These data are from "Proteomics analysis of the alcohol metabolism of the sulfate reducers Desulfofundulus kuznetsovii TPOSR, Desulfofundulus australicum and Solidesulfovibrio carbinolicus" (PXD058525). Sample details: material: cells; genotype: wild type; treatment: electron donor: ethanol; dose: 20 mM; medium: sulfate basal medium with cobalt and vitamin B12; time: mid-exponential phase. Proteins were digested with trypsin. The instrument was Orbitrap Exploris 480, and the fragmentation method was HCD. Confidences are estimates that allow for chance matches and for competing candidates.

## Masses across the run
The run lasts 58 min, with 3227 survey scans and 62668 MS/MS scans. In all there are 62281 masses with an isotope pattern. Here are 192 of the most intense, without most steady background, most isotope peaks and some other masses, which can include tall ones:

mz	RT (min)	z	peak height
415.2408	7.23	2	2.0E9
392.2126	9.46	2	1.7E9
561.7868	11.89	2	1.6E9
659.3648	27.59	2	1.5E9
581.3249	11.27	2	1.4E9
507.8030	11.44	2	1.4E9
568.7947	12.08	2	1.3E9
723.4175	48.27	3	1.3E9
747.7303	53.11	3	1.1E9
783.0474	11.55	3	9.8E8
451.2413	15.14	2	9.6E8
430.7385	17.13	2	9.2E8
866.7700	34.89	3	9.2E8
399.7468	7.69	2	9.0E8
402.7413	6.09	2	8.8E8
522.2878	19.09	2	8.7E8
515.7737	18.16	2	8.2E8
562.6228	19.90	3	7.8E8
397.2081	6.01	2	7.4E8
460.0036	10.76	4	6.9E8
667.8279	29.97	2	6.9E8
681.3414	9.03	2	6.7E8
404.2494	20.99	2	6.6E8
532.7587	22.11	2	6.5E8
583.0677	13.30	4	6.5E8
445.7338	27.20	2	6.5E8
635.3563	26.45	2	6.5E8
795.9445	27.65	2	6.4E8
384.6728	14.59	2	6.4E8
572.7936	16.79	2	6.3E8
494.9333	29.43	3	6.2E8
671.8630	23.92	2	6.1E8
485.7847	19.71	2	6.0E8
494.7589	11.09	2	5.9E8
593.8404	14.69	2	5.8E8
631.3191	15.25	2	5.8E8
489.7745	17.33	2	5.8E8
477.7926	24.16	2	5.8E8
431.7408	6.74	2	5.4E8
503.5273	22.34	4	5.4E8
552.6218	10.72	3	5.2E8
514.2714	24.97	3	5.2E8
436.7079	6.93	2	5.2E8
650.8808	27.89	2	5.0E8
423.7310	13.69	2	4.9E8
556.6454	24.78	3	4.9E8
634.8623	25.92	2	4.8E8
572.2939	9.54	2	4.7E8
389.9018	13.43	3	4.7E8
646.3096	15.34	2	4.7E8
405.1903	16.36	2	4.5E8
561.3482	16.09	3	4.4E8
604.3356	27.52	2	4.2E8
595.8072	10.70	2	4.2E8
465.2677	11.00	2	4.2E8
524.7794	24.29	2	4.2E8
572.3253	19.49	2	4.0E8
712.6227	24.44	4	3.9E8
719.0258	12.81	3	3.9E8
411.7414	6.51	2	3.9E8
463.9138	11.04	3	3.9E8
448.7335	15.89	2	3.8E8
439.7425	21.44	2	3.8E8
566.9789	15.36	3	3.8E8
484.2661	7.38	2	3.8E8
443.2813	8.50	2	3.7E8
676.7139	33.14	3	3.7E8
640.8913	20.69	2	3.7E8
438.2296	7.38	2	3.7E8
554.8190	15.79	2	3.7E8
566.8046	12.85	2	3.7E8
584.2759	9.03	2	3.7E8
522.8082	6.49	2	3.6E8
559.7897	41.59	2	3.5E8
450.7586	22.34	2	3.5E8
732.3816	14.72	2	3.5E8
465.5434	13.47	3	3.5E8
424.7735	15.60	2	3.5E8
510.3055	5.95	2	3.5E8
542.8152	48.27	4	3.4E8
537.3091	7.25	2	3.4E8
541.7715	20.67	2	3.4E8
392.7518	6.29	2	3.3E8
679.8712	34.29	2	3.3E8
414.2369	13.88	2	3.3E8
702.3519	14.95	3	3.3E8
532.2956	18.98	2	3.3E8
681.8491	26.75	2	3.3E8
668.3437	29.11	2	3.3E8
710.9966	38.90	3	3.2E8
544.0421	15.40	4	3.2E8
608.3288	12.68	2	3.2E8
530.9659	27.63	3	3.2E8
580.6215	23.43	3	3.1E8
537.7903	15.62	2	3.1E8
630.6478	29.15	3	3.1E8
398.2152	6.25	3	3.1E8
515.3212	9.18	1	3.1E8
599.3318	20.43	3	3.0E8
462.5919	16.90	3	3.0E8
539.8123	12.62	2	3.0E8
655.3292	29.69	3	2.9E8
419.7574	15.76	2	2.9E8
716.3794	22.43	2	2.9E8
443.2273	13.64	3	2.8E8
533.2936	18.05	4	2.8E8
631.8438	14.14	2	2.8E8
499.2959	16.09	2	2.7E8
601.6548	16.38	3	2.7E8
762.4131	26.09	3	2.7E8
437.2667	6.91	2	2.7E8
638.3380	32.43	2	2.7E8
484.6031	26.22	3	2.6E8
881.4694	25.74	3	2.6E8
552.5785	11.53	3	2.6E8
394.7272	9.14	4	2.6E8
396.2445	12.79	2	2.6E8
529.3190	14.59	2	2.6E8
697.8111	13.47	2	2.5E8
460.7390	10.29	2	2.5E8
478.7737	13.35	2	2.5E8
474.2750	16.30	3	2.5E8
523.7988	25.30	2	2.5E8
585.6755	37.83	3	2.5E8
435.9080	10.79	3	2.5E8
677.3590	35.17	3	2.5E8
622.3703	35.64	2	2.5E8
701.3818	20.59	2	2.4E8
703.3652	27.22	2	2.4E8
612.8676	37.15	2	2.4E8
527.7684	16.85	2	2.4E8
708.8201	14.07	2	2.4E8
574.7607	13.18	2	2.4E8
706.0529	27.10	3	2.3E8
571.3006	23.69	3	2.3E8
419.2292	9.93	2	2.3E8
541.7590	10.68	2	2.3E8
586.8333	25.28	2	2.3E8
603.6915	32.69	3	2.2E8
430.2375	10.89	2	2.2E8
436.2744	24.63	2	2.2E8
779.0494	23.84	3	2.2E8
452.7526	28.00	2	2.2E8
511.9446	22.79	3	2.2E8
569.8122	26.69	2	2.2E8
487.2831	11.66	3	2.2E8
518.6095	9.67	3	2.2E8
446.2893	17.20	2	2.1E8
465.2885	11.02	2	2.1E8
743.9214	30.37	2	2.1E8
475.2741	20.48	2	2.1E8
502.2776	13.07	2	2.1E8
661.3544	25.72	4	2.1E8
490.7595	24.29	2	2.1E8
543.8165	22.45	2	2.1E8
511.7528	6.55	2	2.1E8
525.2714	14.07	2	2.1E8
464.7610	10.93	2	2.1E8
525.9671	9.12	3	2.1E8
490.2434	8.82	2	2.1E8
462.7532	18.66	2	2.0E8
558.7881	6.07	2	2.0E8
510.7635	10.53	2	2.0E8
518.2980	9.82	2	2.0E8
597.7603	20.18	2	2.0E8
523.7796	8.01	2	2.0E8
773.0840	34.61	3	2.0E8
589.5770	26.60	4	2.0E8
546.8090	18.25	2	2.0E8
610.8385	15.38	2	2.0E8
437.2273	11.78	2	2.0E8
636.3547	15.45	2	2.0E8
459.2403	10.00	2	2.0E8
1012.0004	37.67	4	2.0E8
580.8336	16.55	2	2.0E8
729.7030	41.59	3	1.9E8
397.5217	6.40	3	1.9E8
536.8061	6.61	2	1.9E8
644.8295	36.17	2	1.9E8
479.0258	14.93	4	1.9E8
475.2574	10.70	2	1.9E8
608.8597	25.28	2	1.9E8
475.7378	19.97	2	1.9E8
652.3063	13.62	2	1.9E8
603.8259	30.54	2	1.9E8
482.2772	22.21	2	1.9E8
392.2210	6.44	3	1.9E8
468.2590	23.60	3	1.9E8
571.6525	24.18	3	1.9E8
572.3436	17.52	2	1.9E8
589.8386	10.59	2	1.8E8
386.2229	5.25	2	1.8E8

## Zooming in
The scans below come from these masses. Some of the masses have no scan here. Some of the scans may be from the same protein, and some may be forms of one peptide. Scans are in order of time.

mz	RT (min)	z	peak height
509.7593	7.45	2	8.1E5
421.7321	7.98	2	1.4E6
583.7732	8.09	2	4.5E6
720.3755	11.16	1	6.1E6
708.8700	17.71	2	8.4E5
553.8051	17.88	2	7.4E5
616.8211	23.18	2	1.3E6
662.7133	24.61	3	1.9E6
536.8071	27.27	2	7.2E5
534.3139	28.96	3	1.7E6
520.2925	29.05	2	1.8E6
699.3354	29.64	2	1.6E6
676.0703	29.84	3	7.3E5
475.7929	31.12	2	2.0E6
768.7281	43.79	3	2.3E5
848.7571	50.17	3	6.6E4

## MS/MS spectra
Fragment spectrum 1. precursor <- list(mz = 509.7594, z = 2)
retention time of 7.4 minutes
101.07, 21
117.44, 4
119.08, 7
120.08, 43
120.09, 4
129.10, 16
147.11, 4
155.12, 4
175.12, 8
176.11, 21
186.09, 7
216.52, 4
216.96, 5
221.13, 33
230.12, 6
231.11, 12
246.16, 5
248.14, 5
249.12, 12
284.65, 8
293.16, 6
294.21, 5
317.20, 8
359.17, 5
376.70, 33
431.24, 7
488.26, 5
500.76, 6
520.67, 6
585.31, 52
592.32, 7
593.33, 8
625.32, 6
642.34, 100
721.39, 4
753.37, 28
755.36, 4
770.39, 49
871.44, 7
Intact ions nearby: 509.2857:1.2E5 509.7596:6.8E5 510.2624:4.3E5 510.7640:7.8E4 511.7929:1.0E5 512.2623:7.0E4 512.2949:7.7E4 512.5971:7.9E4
Candidates:
- FTQGPGNAAR	near certain, 99%
Assigned peaks: 101.07 immonium Q; 120.08 immonium F; 175.12 y1; 221.13 a2; 230.12 int. TQ; 231.11 b2-H2O; 246.16 y2; 249.12 b2; 284.65 y6-NH3²⁺; 293.16 y6²⁺; 317.20 y3; 359.17 b3-H2O; 431.24 y4; 488.26 y5; 500.76 p-H2O²⁺; 585.31 y6; 642.34 y7; 753.37 y8-NH3; 755.36 b8-H2O; 770.39 y8; 871.44 y9

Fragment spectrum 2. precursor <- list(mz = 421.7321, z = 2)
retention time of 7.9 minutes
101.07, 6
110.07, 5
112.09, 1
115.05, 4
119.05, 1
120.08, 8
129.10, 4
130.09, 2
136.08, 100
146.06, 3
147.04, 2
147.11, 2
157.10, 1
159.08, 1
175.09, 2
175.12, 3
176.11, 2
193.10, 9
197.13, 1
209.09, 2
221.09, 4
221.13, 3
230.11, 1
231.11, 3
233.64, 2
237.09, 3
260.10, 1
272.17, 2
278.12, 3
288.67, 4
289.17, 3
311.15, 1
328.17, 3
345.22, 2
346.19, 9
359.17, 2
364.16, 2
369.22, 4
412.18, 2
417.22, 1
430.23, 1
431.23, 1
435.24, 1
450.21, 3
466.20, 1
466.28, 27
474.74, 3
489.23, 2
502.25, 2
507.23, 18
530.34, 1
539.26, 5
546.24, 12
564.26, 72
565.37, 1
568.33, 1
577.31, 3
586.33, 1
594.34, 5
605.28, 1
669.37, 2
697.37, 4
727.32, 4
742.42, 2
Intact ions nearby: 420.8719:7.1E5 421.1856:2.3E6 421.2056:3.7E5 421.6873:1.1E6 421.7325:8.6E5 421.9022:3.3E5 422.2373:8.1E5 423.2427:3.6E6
Candidates:
- FTQPPPR	near certain, 99%
Assigned peaks: 101.07 immonium Q; 112.09 immonium R-NH3; 120.08 immonium F; 175.12 y1; 221.13 a2; 231.11 b2-H2O; 233.64 y4²⁺; 272.17 y2; 359.17 b3-H2O; 369.22 y3; 466.28 y4; 577.31 y5-NH3; 594.34 y5

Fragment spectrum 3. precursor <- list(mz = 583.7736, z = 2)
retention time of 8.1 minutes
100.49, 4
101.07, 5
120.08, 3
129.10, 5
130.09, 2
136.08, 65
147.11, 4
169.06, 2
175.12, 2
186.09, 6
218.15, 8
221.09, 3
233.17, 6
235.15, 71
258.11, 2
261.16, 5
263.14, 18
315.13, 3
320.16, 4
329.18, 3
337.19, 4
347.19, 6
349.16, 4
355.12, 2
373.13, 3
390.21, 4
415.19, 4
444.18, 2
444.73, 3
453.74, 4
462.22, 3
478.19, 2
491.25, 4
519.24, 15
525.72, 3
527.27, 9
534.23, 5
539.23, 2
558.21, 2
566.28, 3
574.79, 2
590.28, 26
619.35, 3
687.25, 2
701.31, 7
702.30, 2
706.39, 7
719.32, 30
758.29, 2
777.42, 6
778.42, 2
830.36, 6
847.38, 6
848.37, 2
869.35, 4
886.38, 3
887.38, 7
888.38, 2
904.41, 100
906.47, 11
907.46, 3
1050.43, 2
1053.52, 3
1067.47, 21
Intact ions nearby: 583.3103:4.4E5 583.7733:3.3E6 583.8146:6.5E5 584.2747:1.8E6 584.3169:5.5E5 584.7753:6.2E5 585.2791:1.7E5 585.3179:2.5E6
Candidates:
- VYGQEAGDEAK	near certain, 99%
Assigned peaks: 101.07 immonium Q; 129.10 y1-H2O; 130.09 y1-NH3; 136.08 immonium Y; 147.11 y1; 186.09 int. GQ; 218.15 y2; 221.09 int. YG; 235.15 a2; 258.11 int. QE; 263.14 b2; 320.16 b3; 329.18 y3-H2O; 347.19 y3; 349.16 int. YGQ; 415.19 y8-H2O²⁺; 462.22 y4; 519.24 y5; 525.72 y10-NH3²⁺; 590.28 y6; 701.31 y7-H2O; 702.30 y7-NH3; 719.32 y7; 830.36 y8-NH3; 847.38 y8; 887.38 y9-NH3; 904.41 y9; 1067.47 y10
Likely co-fragmented peptide: IFEASKTSAGR [z=2] - 175.12 y1; 261.16 b2; 390.21 b3; 619.35 y6; 706.39 y7; 777.42 y8; 906.47 y9

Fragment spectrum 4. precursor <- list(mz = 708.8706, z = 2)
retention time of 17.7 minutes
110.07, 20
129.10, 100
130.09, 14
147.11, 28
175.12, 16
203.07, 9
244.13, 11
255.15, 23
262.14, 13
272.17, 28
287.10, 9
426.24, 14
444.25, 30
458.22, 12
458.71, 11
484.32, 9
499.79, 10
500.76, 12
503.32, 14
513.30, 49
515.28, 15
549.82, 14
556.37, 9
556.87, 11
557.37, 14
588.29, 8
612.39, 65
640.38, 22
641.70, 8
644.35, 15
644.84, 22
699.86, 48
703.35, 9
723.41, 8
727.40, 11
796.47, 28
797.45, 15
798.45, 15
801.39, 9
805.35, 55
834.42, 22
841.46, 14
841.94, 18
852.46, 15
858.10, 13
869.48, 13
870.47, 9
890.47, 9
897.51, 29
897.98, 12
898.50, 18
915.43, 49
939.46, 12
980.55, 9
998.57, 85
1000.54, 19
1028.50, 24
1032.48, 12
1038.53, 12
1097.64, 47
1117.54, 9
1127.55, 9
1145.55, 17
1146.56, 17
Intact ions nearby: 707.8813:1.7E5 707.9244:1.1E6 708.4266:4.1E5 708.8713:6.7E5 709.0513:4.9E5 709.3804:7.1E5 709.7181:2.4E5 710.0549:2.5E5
Candidates:
- EFDRAADGAVIPR	near certain, 99%
Assigned peaks: 175.12 y1; 255.15 y2-NH3; 272.17 y2; 426.24 y9-H2O²⁺; 484.32 y4; 513.30 y10²⁺; 612.39 y6; 644.35 y12²⁺; 699.86 p-H2O²⁺; 727.40 y7; 798.45 y8; 805.35 b7; 852.46 y9-NH3; 869.48 y9; 1032.48 b10; 1127.55 b11-H2O; 1145.55 b11; 1146.56 b11 isotope
Likely co-fragmented peptide: SDKLANGDNIVTTGVHKLDK [z=3] - 147.11 y1; 203.07 b2; 262.14 y2; 444.25 b4; 503.32 y4; 515.28 b5; 640.38 y5; 796.47 y7; 998.57 y9; 1028.50 b10; 1097.64 y10

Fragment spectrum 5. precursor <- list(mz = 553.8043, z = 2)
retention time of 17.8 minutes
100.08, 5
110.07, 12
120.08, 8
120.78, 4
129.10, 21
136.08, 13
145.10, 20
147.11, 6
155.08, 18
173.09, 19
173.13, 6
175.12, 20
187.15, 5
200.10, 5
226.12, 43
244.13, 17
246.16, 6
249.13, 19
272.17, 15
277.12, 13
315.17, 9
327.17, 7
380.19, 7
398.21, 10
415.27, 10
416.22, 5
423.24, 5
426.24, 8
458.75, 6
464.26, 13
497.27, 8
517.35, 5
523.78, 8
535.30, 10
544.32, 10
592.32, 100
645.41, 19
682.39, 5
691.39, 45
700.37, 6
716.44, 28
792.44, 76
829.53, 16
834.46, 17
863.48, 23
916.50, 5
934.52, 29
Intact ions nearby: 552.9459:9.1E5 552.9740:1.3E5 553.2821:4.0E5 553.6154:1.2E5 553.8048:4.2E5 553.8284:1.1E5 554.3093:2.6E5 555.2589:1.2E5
Candidates:
- ATAATVGAFAAR	near certain, 99%
Assigned peaks: 120.08 immonium F; 145.10 a2; 155.08 b2-H2O; 173.09 b2; 175.12 y1; 226.12 b3-H2O; 244.13 b3; 246.16 y2; 315.17 b4; 398.21 b5-H2O; 416.22 b5; 464.26 y4; 497.27 b6-H2O; 535.30 y5; 592.32 y6; 691.39 y7; 792.44 y8; 863.48 y9; 916.50 y10-H2O; 934.52 y10

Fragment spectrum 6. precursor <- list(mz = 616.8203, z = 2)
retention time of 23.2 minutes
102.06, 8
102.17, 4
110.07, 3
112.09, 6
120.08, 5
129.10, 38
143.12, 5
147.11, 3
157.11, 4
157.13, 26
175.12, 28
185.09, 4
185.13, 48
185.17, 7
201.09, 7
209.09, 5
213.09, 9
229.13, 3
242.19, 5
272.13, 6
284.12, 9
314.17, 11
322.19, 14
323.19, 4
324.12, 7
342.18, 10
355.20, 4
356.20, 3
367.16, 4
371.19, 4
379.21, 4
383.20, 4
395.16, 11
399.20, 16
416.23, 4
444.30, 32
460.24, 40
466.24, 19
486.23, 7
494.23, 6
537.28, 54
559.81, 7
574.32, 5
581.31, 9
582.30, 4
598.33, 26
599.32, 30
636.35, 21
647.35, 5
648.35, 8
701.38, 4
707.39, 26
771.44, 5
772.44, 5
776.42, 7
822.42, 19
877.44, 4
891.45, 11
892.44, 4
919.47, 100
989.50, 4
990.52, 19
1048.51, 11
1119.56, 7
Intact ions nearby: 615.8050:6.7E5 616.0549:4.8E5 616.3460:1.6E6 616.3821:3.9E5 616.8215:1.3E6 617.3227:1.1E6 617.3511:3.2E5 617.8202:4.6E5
Candidates:
- LAEPDAVASGFR	near certain, 99%
Assigned peaks: 102.06 immonium E; 112.09 immonium R-NH3; 120.08 immonium F; 157.11 y1-H2O; 157.13 a2; 175.12 y1; 185.09 int. PD-CO; 185.13 b2; 201.09 int. AE; 213.09 int. PD; 284.12 int. PDA; 314.17 b3; 322.19 y2; 379.21 y3; 383.20 int. PDAV; 460.24 y9²⁺; 466.24 y4; 537.28 y5; 636.35 y6; 707.39 y7; 822.42 y8; 919.47 y9; 1048.51 y10; 1119.56 y11

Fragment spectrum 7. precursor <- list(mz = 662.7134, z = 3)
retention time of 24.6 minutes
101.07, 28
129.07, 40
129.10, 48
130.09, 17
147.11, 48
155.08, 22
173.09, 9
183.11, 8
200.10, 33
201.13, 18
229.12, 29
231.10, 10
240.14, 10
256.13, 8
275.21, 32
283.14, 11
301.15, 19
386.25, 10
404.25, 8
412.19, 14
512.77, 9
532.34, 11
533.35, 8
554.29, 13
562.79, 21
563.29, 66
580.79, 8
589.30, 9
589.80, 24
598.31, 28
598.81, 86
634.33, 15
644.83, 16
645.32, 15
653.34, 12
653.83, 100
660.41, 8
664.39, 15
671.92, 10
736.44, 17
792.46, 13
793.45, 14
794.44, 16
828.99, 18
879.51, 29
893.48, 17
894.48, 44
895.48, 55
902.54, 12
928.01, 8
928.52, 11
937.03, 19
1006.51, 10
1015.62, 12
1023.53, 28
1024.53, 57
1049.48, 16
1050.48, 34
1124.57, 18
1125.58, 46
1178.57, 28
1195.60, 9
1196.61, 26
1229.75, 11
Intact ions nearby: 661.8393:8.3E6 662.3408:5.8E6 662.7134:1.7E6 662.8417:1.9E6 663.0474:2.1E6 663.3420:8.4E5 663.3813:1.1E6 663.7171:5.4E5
Candidates:
- LDTGQELTLLELKKEQK	near certain, 99%
Assigned peaks: 101.07 immonium Q; 129.10 y1-H2O; 130.09 y1-NH3; 147.11 y1; 201.13 a2; 229.12 b2; 660.41 y5; 671.92 y11²⁺; 736.44 y12²⁺; 828.99 y14²⁺; 879.51 y15²⁺; 902.54 y7; 928.01 y16-H2O²⁺; 928.52 y16-NH3²⁺; 937.03 y16²⁺; 1015.62 y8; 1196.61 b11-NH3; 1229.75 y10

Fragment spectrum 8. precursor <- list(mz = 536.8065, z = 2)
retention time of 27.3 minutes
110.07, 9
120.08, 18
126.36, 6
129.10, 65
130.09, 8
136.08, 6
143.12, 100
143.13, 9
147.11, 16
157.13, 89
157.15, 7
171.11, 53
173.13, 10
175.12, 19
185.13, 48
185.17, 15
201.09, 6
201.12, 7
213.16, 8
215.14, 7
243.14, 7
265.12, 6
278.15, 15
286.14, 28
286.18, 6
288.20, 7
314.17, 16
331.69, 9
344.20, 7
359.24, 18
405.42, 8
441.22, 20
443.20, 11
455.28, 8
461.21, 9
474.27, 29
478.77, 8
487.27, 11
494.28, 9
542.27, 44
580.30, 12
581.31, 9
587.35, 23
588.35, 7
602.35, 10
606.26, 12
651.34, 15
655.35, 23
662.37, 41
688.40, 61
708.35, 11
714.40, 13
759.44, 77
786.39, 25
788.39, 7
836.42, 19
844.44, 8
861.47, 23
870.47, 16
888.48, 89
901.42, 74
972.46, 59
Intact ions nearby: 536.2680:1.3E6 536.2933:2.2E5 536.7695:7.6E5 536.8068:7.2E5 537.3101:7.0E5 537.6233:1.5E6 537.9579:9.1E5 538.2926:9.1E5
Candidates:
- ALEATLDALR	near certain, 99%
Assigned peaks: 157.13 a2; 175.12 y1; 185.13 b2; 286.18 a3; 288.20 y2; 314.17 b3; 359.24 y3; 474.27 y4; 587.35 y5; 688.40 y6; 759.44 y7; 870.47 y8-H2O; 888.48 y8
Likely co-fragmented peptide: VADMLTYMK [z=2] - 147.11 y1; 171.11 b2; 278.15 y2; 286.14 b3; 441.22 y3; 542.27 y4; 655.35 y5; 786.39 y6; 901.42 y7; 972.46 y8

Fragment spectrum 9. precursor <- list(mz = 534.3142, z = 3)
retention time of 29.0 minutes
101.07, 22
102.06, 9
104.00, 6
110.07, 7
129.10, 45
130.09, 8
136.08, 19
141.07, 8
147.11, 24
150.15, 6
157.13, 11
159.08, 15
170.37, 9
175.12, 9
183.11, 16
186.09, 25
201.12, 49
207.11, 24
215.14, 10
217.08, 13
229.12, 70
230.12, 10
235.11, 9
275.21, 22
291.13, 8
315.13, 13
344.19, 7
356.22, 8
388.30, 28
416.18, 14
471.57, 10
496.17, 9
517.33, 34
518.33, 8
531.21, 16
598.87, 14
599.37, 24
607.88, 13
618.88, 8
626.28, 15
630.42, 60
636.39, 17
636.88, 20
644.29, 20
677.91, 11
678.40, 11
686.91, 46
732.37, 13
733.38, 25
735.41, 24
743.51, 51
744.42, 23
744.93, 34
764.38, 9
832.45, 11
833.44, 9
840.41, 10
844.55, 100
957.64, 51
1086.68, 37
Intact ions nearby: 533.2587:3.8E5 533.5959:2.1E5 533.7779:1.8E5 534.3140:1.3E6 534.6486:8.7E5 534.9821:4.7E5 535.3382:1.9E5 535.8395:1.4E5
Compared with scan 7, this peptide measures about 385.20 Da lighter. The peaks in common include scan 7's b2 and y1. Moved by the same mass, divided by the ion's charge: scan 7's y5 to 275.21 (y2 here), y7 to 517.33 (y4 here), y8 to 630.42 (y5 here), y10 to 844.55 (y7 here), y14²⁺ to 636.39 (y11²⁺ here).
Candidates:
- LDTGQELTLLELKK	near certain, 99%
Assigned peaks: 101.07 immonium Q; 102.06 immonium E; 129.10 y1-H2O; 130.09 y1-NH3; 141.07 int. TG-H2O; 147.11 y1; 159.08 int. TG; 186.09 int. GQ; 201.12 a2; 215.14 int. LT; 217.08 int. DT; 229.12 b2; 230.12 b2 isotope; 275.21 y2; 315.13 int. GQE; 356.22 int. LLE; 388.30 y3; 517.33 y4; 598.87 y10-H2O²⁺; 599.37 y10-NH3²⁺; 607.88 y10²⁺; 626.28 b6-H2O; 630.42 y5; 636.39 y11²⁺; 636.88 y11²⁺ isotope; 644.29 b6; 677.91 y12-H2O²⁺; 678.40 y12-NH3²⁺; 686.91 y12²⁺; 735.41 y13-H2O²⁺; 743.51 y6; 744.42 y13²⁺; 840.41 b8-H2O; 844.55 y7; 957.64 y8; 1086.68 y9

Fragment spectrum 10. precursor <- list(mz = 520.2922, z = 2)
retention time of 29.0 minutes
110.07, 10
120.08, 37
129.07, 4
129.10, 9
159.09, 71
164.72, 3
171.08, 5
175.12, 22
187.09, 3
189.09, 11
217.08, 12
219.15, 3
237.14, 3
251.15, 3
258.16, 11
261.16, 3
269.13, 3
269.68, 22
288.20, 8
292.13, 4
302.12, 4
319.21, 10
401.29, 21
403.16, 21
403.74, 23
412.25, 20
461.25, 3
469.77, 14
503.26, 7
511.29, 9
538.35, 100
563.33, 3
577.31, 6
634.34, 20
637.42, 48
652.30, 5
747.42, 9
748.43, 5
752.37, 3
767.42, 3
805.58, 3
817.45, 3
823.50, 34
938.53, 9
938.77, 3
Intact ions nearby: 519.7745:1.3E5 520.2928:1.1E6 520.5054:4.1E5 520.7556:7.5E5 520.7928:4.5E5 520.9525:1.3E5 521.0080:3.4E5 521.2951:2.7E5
Candidates:
- TDWVHLLR	near certain, 99%
Assigned peaks: 110.07 immonium H; 159.09 immonium W; 175.12 y1; 189.09 a2; 217.08 b2; 237.14 int. VH; 251.15 int. HL; 269.68 y4²⁺; 288.20 y2; 302.12 int. DW; 319.21 y5²⁺; 401.29 y3; 403.16 b3; 403.74 y6-NH3²⁺; 412.25 y6²⁺; 461.25 y7-NH3²⁺; 469.77 y7²⁺; 511.29 p-H2O²⁺; 538.35 y4; 637.42 y5; 752.37 b6; 823.50 y6; 938.53 y7

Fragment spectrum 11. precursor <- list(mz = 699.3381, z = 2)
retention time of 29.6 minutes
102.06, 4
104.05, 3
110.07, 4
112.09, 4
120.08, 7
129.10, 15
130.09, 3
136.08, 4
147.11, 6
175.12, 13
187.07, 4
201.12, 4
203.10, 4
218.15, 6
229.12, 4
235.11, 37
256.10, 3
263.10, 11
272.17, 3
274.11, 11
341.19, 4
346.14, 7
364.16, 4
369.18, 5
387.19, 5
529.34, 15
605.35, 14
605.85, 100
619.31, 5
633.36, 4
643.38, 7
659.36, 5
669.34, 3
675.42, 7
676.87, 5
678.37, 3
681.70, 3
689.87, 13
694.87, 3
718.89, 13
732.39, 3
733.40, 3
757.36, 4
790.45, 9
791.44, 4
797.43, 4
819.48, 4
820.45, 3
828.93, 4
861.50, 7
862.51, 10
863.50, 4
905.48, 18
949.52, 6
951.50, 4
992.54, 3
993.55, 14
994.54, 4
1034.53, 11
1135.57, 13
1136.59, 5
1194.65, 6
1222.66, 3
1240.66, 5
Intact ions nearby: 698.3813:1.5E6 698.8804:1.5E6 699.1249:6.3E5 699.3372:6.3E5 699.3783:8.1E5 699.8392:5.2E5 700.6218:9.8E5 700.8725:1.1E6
Candidates:
- DFTEDFNPTLAK	near certain, 99%
Assigned peaks: 102.06 immonium E; 120.08 immonium F; 129.10 y1-H2O; 130.09 y1-NH3; 147.11 y1; 201.12 y2-NH3; 218.15 y2; 235.11 a2; 263.10 b2; 364.16 b3; 529.34 y5; 643.38 y6; 790.45 y7; 905.48 y8; 1034.53 y9; 1135.57 y10

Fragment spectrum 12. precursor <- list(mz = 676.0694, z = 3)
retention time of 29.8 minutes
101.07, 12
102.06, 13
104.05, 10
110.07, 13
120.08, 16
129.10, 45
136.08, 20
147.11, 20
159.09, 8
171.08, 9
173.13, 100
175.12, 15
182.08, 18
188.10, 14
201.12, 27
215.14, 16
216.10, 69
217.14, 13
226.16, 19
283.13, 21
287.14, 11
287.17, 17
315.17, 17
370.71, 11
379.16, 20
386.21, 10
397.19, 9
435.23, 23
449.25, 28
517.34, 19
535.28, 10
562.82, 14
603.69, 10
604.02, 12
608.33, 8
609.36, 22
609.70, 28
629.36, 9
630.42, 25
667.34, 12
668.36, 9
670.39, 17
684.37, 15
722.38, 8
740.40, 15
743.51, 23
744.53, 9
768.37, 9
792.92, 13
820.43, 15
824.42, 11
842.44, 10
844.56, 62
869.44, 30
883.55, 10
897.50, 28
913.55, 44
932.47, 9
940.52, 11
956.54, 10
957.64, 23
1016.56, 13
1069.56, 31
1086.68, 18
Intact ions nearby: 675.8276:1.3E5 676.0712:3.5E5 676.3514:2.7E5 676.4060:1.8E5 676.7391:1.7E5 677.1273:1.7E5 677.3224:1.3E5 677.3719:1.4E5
Compared with scan 9, this peptide measures about 425.27 Da heavier. Shared peaks include that scan's y1, y4, y5, y6, y7, y8 and y9. Shifted by that mass: scan 9's b6 to 1069.56 (b10 here).
Candidates:
- SLPKLDTGQELTLLELKK	very likely, 90%
Assigned peaks: 101.07 immonium Q; 102.06 immonium E; 129.10 y1-H2O; 147.11 y1; 173.13 a2; 201.12 b2; 287.14 int. TGQ; 517.34 y4; 535.28 b10²⁺; 630.42 y5; 670.39 p-NH3³⁺; 743.51 y6; 844.56 y7; 913.55 y16²⁺; 940.52 b9; 957.64 y8; 1069.56 b10; 1086.68 y9

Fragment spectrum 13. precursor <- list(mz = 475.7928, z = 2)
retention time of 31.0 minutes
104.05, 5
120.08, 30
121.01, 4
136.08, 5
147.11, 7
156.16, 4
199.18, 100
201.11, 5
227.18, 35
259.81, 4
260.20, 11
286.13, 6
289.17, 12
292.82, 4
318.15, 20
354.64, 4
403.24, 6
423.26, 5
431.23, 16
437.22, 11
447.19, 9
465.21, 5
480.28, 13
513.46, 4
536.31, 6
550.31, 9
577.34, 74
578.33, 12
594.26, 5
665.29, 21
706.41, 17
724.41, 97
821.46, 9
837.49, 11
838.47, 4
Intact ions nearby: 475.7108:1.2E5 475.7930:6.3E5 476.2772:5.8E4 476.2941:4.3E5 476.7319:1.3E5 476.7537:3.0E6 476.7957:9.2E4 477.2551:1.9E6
Candidates:
- LIFPGYLK	near certain, 99%
Assigned peaks: 120.08 immonium F; 136.08 immonium Y; 147.11 y1; 199.18 a2; 227.18 b2; 260.20 y2; 289.17 y5²⁺; 318.15 int. PGY; 423.26 y3; 431.23 int. PGYL; 480.28 y4; 577.34 y5; 724.41 y6; 837.49 y7

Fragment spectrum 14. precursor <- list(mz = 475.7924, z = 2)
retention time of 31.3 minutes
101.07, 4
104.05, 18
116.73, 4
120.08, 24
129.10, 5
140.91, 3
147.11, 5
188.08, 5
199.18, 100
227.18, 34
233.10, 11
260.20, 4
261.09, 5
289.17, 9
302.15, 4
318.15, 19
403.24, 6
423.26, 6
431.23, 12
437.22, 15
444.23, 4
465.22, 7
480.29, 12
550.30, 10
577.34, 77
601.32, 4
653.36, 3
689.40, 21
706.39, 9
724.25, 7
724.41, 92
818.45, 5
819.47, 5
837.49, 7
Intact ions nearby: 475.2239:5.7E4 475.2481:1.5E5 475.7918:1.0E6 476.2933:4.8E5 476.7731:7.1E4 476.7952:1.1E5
The same precursor as scan 13 and at about the same time. Recurring here: scan 13's y1, y2, y3, y4, y5, y5²⁺, y6 and y7.
Candidates:
- LIFPGYLK	near certain, 99%
Assigned peaks: 120.08 immonium F; 129.10 y1-H2O; 147.11 y1; 199.18 a2; 227.18 b2; 260.20 y2; 289.17 y5²⁺; 302.15 int. FPG; 318.15 int. PGY; 423.26 y3; 431.23 int. PGYL; 465.22 int. FPGY; 480.29 y4; 577.34 y5; 724.41 y6; 837.49 y7

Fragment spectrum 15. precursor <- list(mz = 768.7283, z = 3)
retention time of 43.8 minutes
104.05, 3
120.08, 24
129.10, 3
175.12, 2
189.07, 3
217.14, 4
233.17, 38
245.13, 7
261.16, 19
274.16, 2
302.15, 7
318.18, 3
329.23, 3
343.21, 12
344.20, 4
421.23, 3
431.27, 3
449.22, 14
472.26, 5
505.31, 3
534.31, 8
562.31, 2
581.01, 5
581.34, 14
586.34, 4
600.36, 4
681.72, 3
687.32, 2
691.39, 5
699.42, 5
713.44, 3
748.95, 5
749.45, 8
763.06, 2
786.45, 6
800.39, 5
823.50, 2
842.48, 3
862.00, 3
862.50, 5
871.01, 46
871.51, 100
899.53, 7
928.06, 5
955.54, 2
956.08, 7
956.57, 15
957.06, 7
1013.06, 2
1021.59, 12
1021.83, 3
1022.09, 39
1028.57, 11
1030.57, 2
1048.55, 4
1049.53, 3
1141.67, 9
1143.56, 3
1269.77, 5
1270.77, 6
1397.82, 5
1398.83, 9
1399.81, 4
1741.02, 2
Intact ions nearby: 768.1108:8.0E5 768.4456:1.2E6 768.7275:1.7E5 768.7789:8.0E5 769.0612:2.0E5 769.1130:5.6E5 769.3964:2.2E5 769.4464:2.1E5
Candidates:
- RQEADSLLDDLDELWTKTR	likely, 65%
Assigned peaks: 175.12 y1; 505.31 y4; 687.32 b6; 691.39 y5; 763.06 p-NH3³⁺; 800.39 b7; 1048.55 y8
Likely co-fragmented peptide: FIMGIPFVQKIELSLKDAPR [z=3] - 261.16 b2; 343.21 y3; 449.22 b4; 562.31 b5; 586.34 y5; 699.42 y6; 786.45 y7; 899.53 y8; 1141.67 y10; 1397.82 y12; 1741.02 y15

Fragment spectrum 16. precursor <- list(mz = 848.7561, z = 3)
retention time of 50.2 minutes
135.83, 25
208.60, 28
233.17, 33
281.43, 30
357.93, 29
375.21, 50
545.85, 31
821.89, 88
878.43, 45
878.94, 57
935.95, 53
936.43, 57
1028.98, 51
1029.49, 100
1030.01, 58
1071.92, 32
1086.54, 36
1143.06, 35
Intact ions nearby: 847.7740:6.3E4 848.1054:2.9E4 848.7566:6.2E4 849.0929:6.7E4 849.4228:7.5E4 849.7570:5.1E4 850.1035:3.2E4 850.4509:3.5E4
Candidates:
- FLNLWDLPEDWAQRLEPMDR	very likely, 90%
Assigned peaks: 233.17 a2; 375.21 b3; 821.89 y13²⁺; 878.43 y14²⁺; 878.94 y14²⁺ isotope; 935.95 y15²⁺; 1028.98 y16²⁺; 1029.49 y16²⁺ isotope

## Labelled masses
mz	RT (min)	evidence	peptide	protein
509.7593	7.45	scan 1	FTQGPGNAAR	histidine kinase (A0A4P6HLW8)
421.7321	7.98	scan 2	FTQPPPR	topA
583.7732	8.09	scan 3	VYGQEAGDEAK	topA
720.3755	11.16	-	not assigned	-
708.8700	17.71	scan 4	EFDRAADGAVIPR	topA
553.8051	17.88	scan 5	ATAATVGAFAAR	histidine kinase (A0A4P6HLW8)
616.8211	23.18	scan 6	LAEPDAVASGFR	histidine kinase (A0A4P6HLW8)
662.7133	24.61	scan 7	LDTGQELTLLELKKEQK	topA
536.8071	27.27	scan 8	ALEATLDALR	histidine kinase (A0A4P6HLW8)
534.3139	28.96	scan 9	LDTGQELTLLELKK	topA
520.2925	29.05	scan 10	TDWVHLLR	topA
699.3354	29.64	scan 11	DFTEDFNPTLAK	topA
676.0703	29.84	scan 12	SLPKLDTGQELTLLELKK	topA
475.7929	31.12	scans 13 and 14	LIFPGYLK	topA
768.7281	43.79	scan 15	RQEADSLLDDLDELWTKTR (uncertain)	histidine kinase (A0A4P6HLW8), if the peptide is right
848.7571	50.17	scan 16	FLNLWDLPEDWAQRLEPMDR	histidine kinase (A0A4P6HLW8)

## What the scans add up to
- Scans 1, 5, 6, 8 and 16: 5 peptides of histidine kinase (C3Y92_01945, A0A4P6HLW8, Solidesulfovibrio carbinolicus). These scans cover residues 327-346, 354-365, 737-746, 926-935 and 1015-1026 of its 1070 residues. Scan 15 may belong here too.
- Scans 2, 3, 4, 7, 9, 10, 11, 12, 13 and 14: 9 peptides of DNA topoisomerase 1 (topA, A0A4V0YRD0, Solidesulfovibrio carbinolicus). These scans cover residues 410-456, 538-557 and 606-618 of its 755 residues.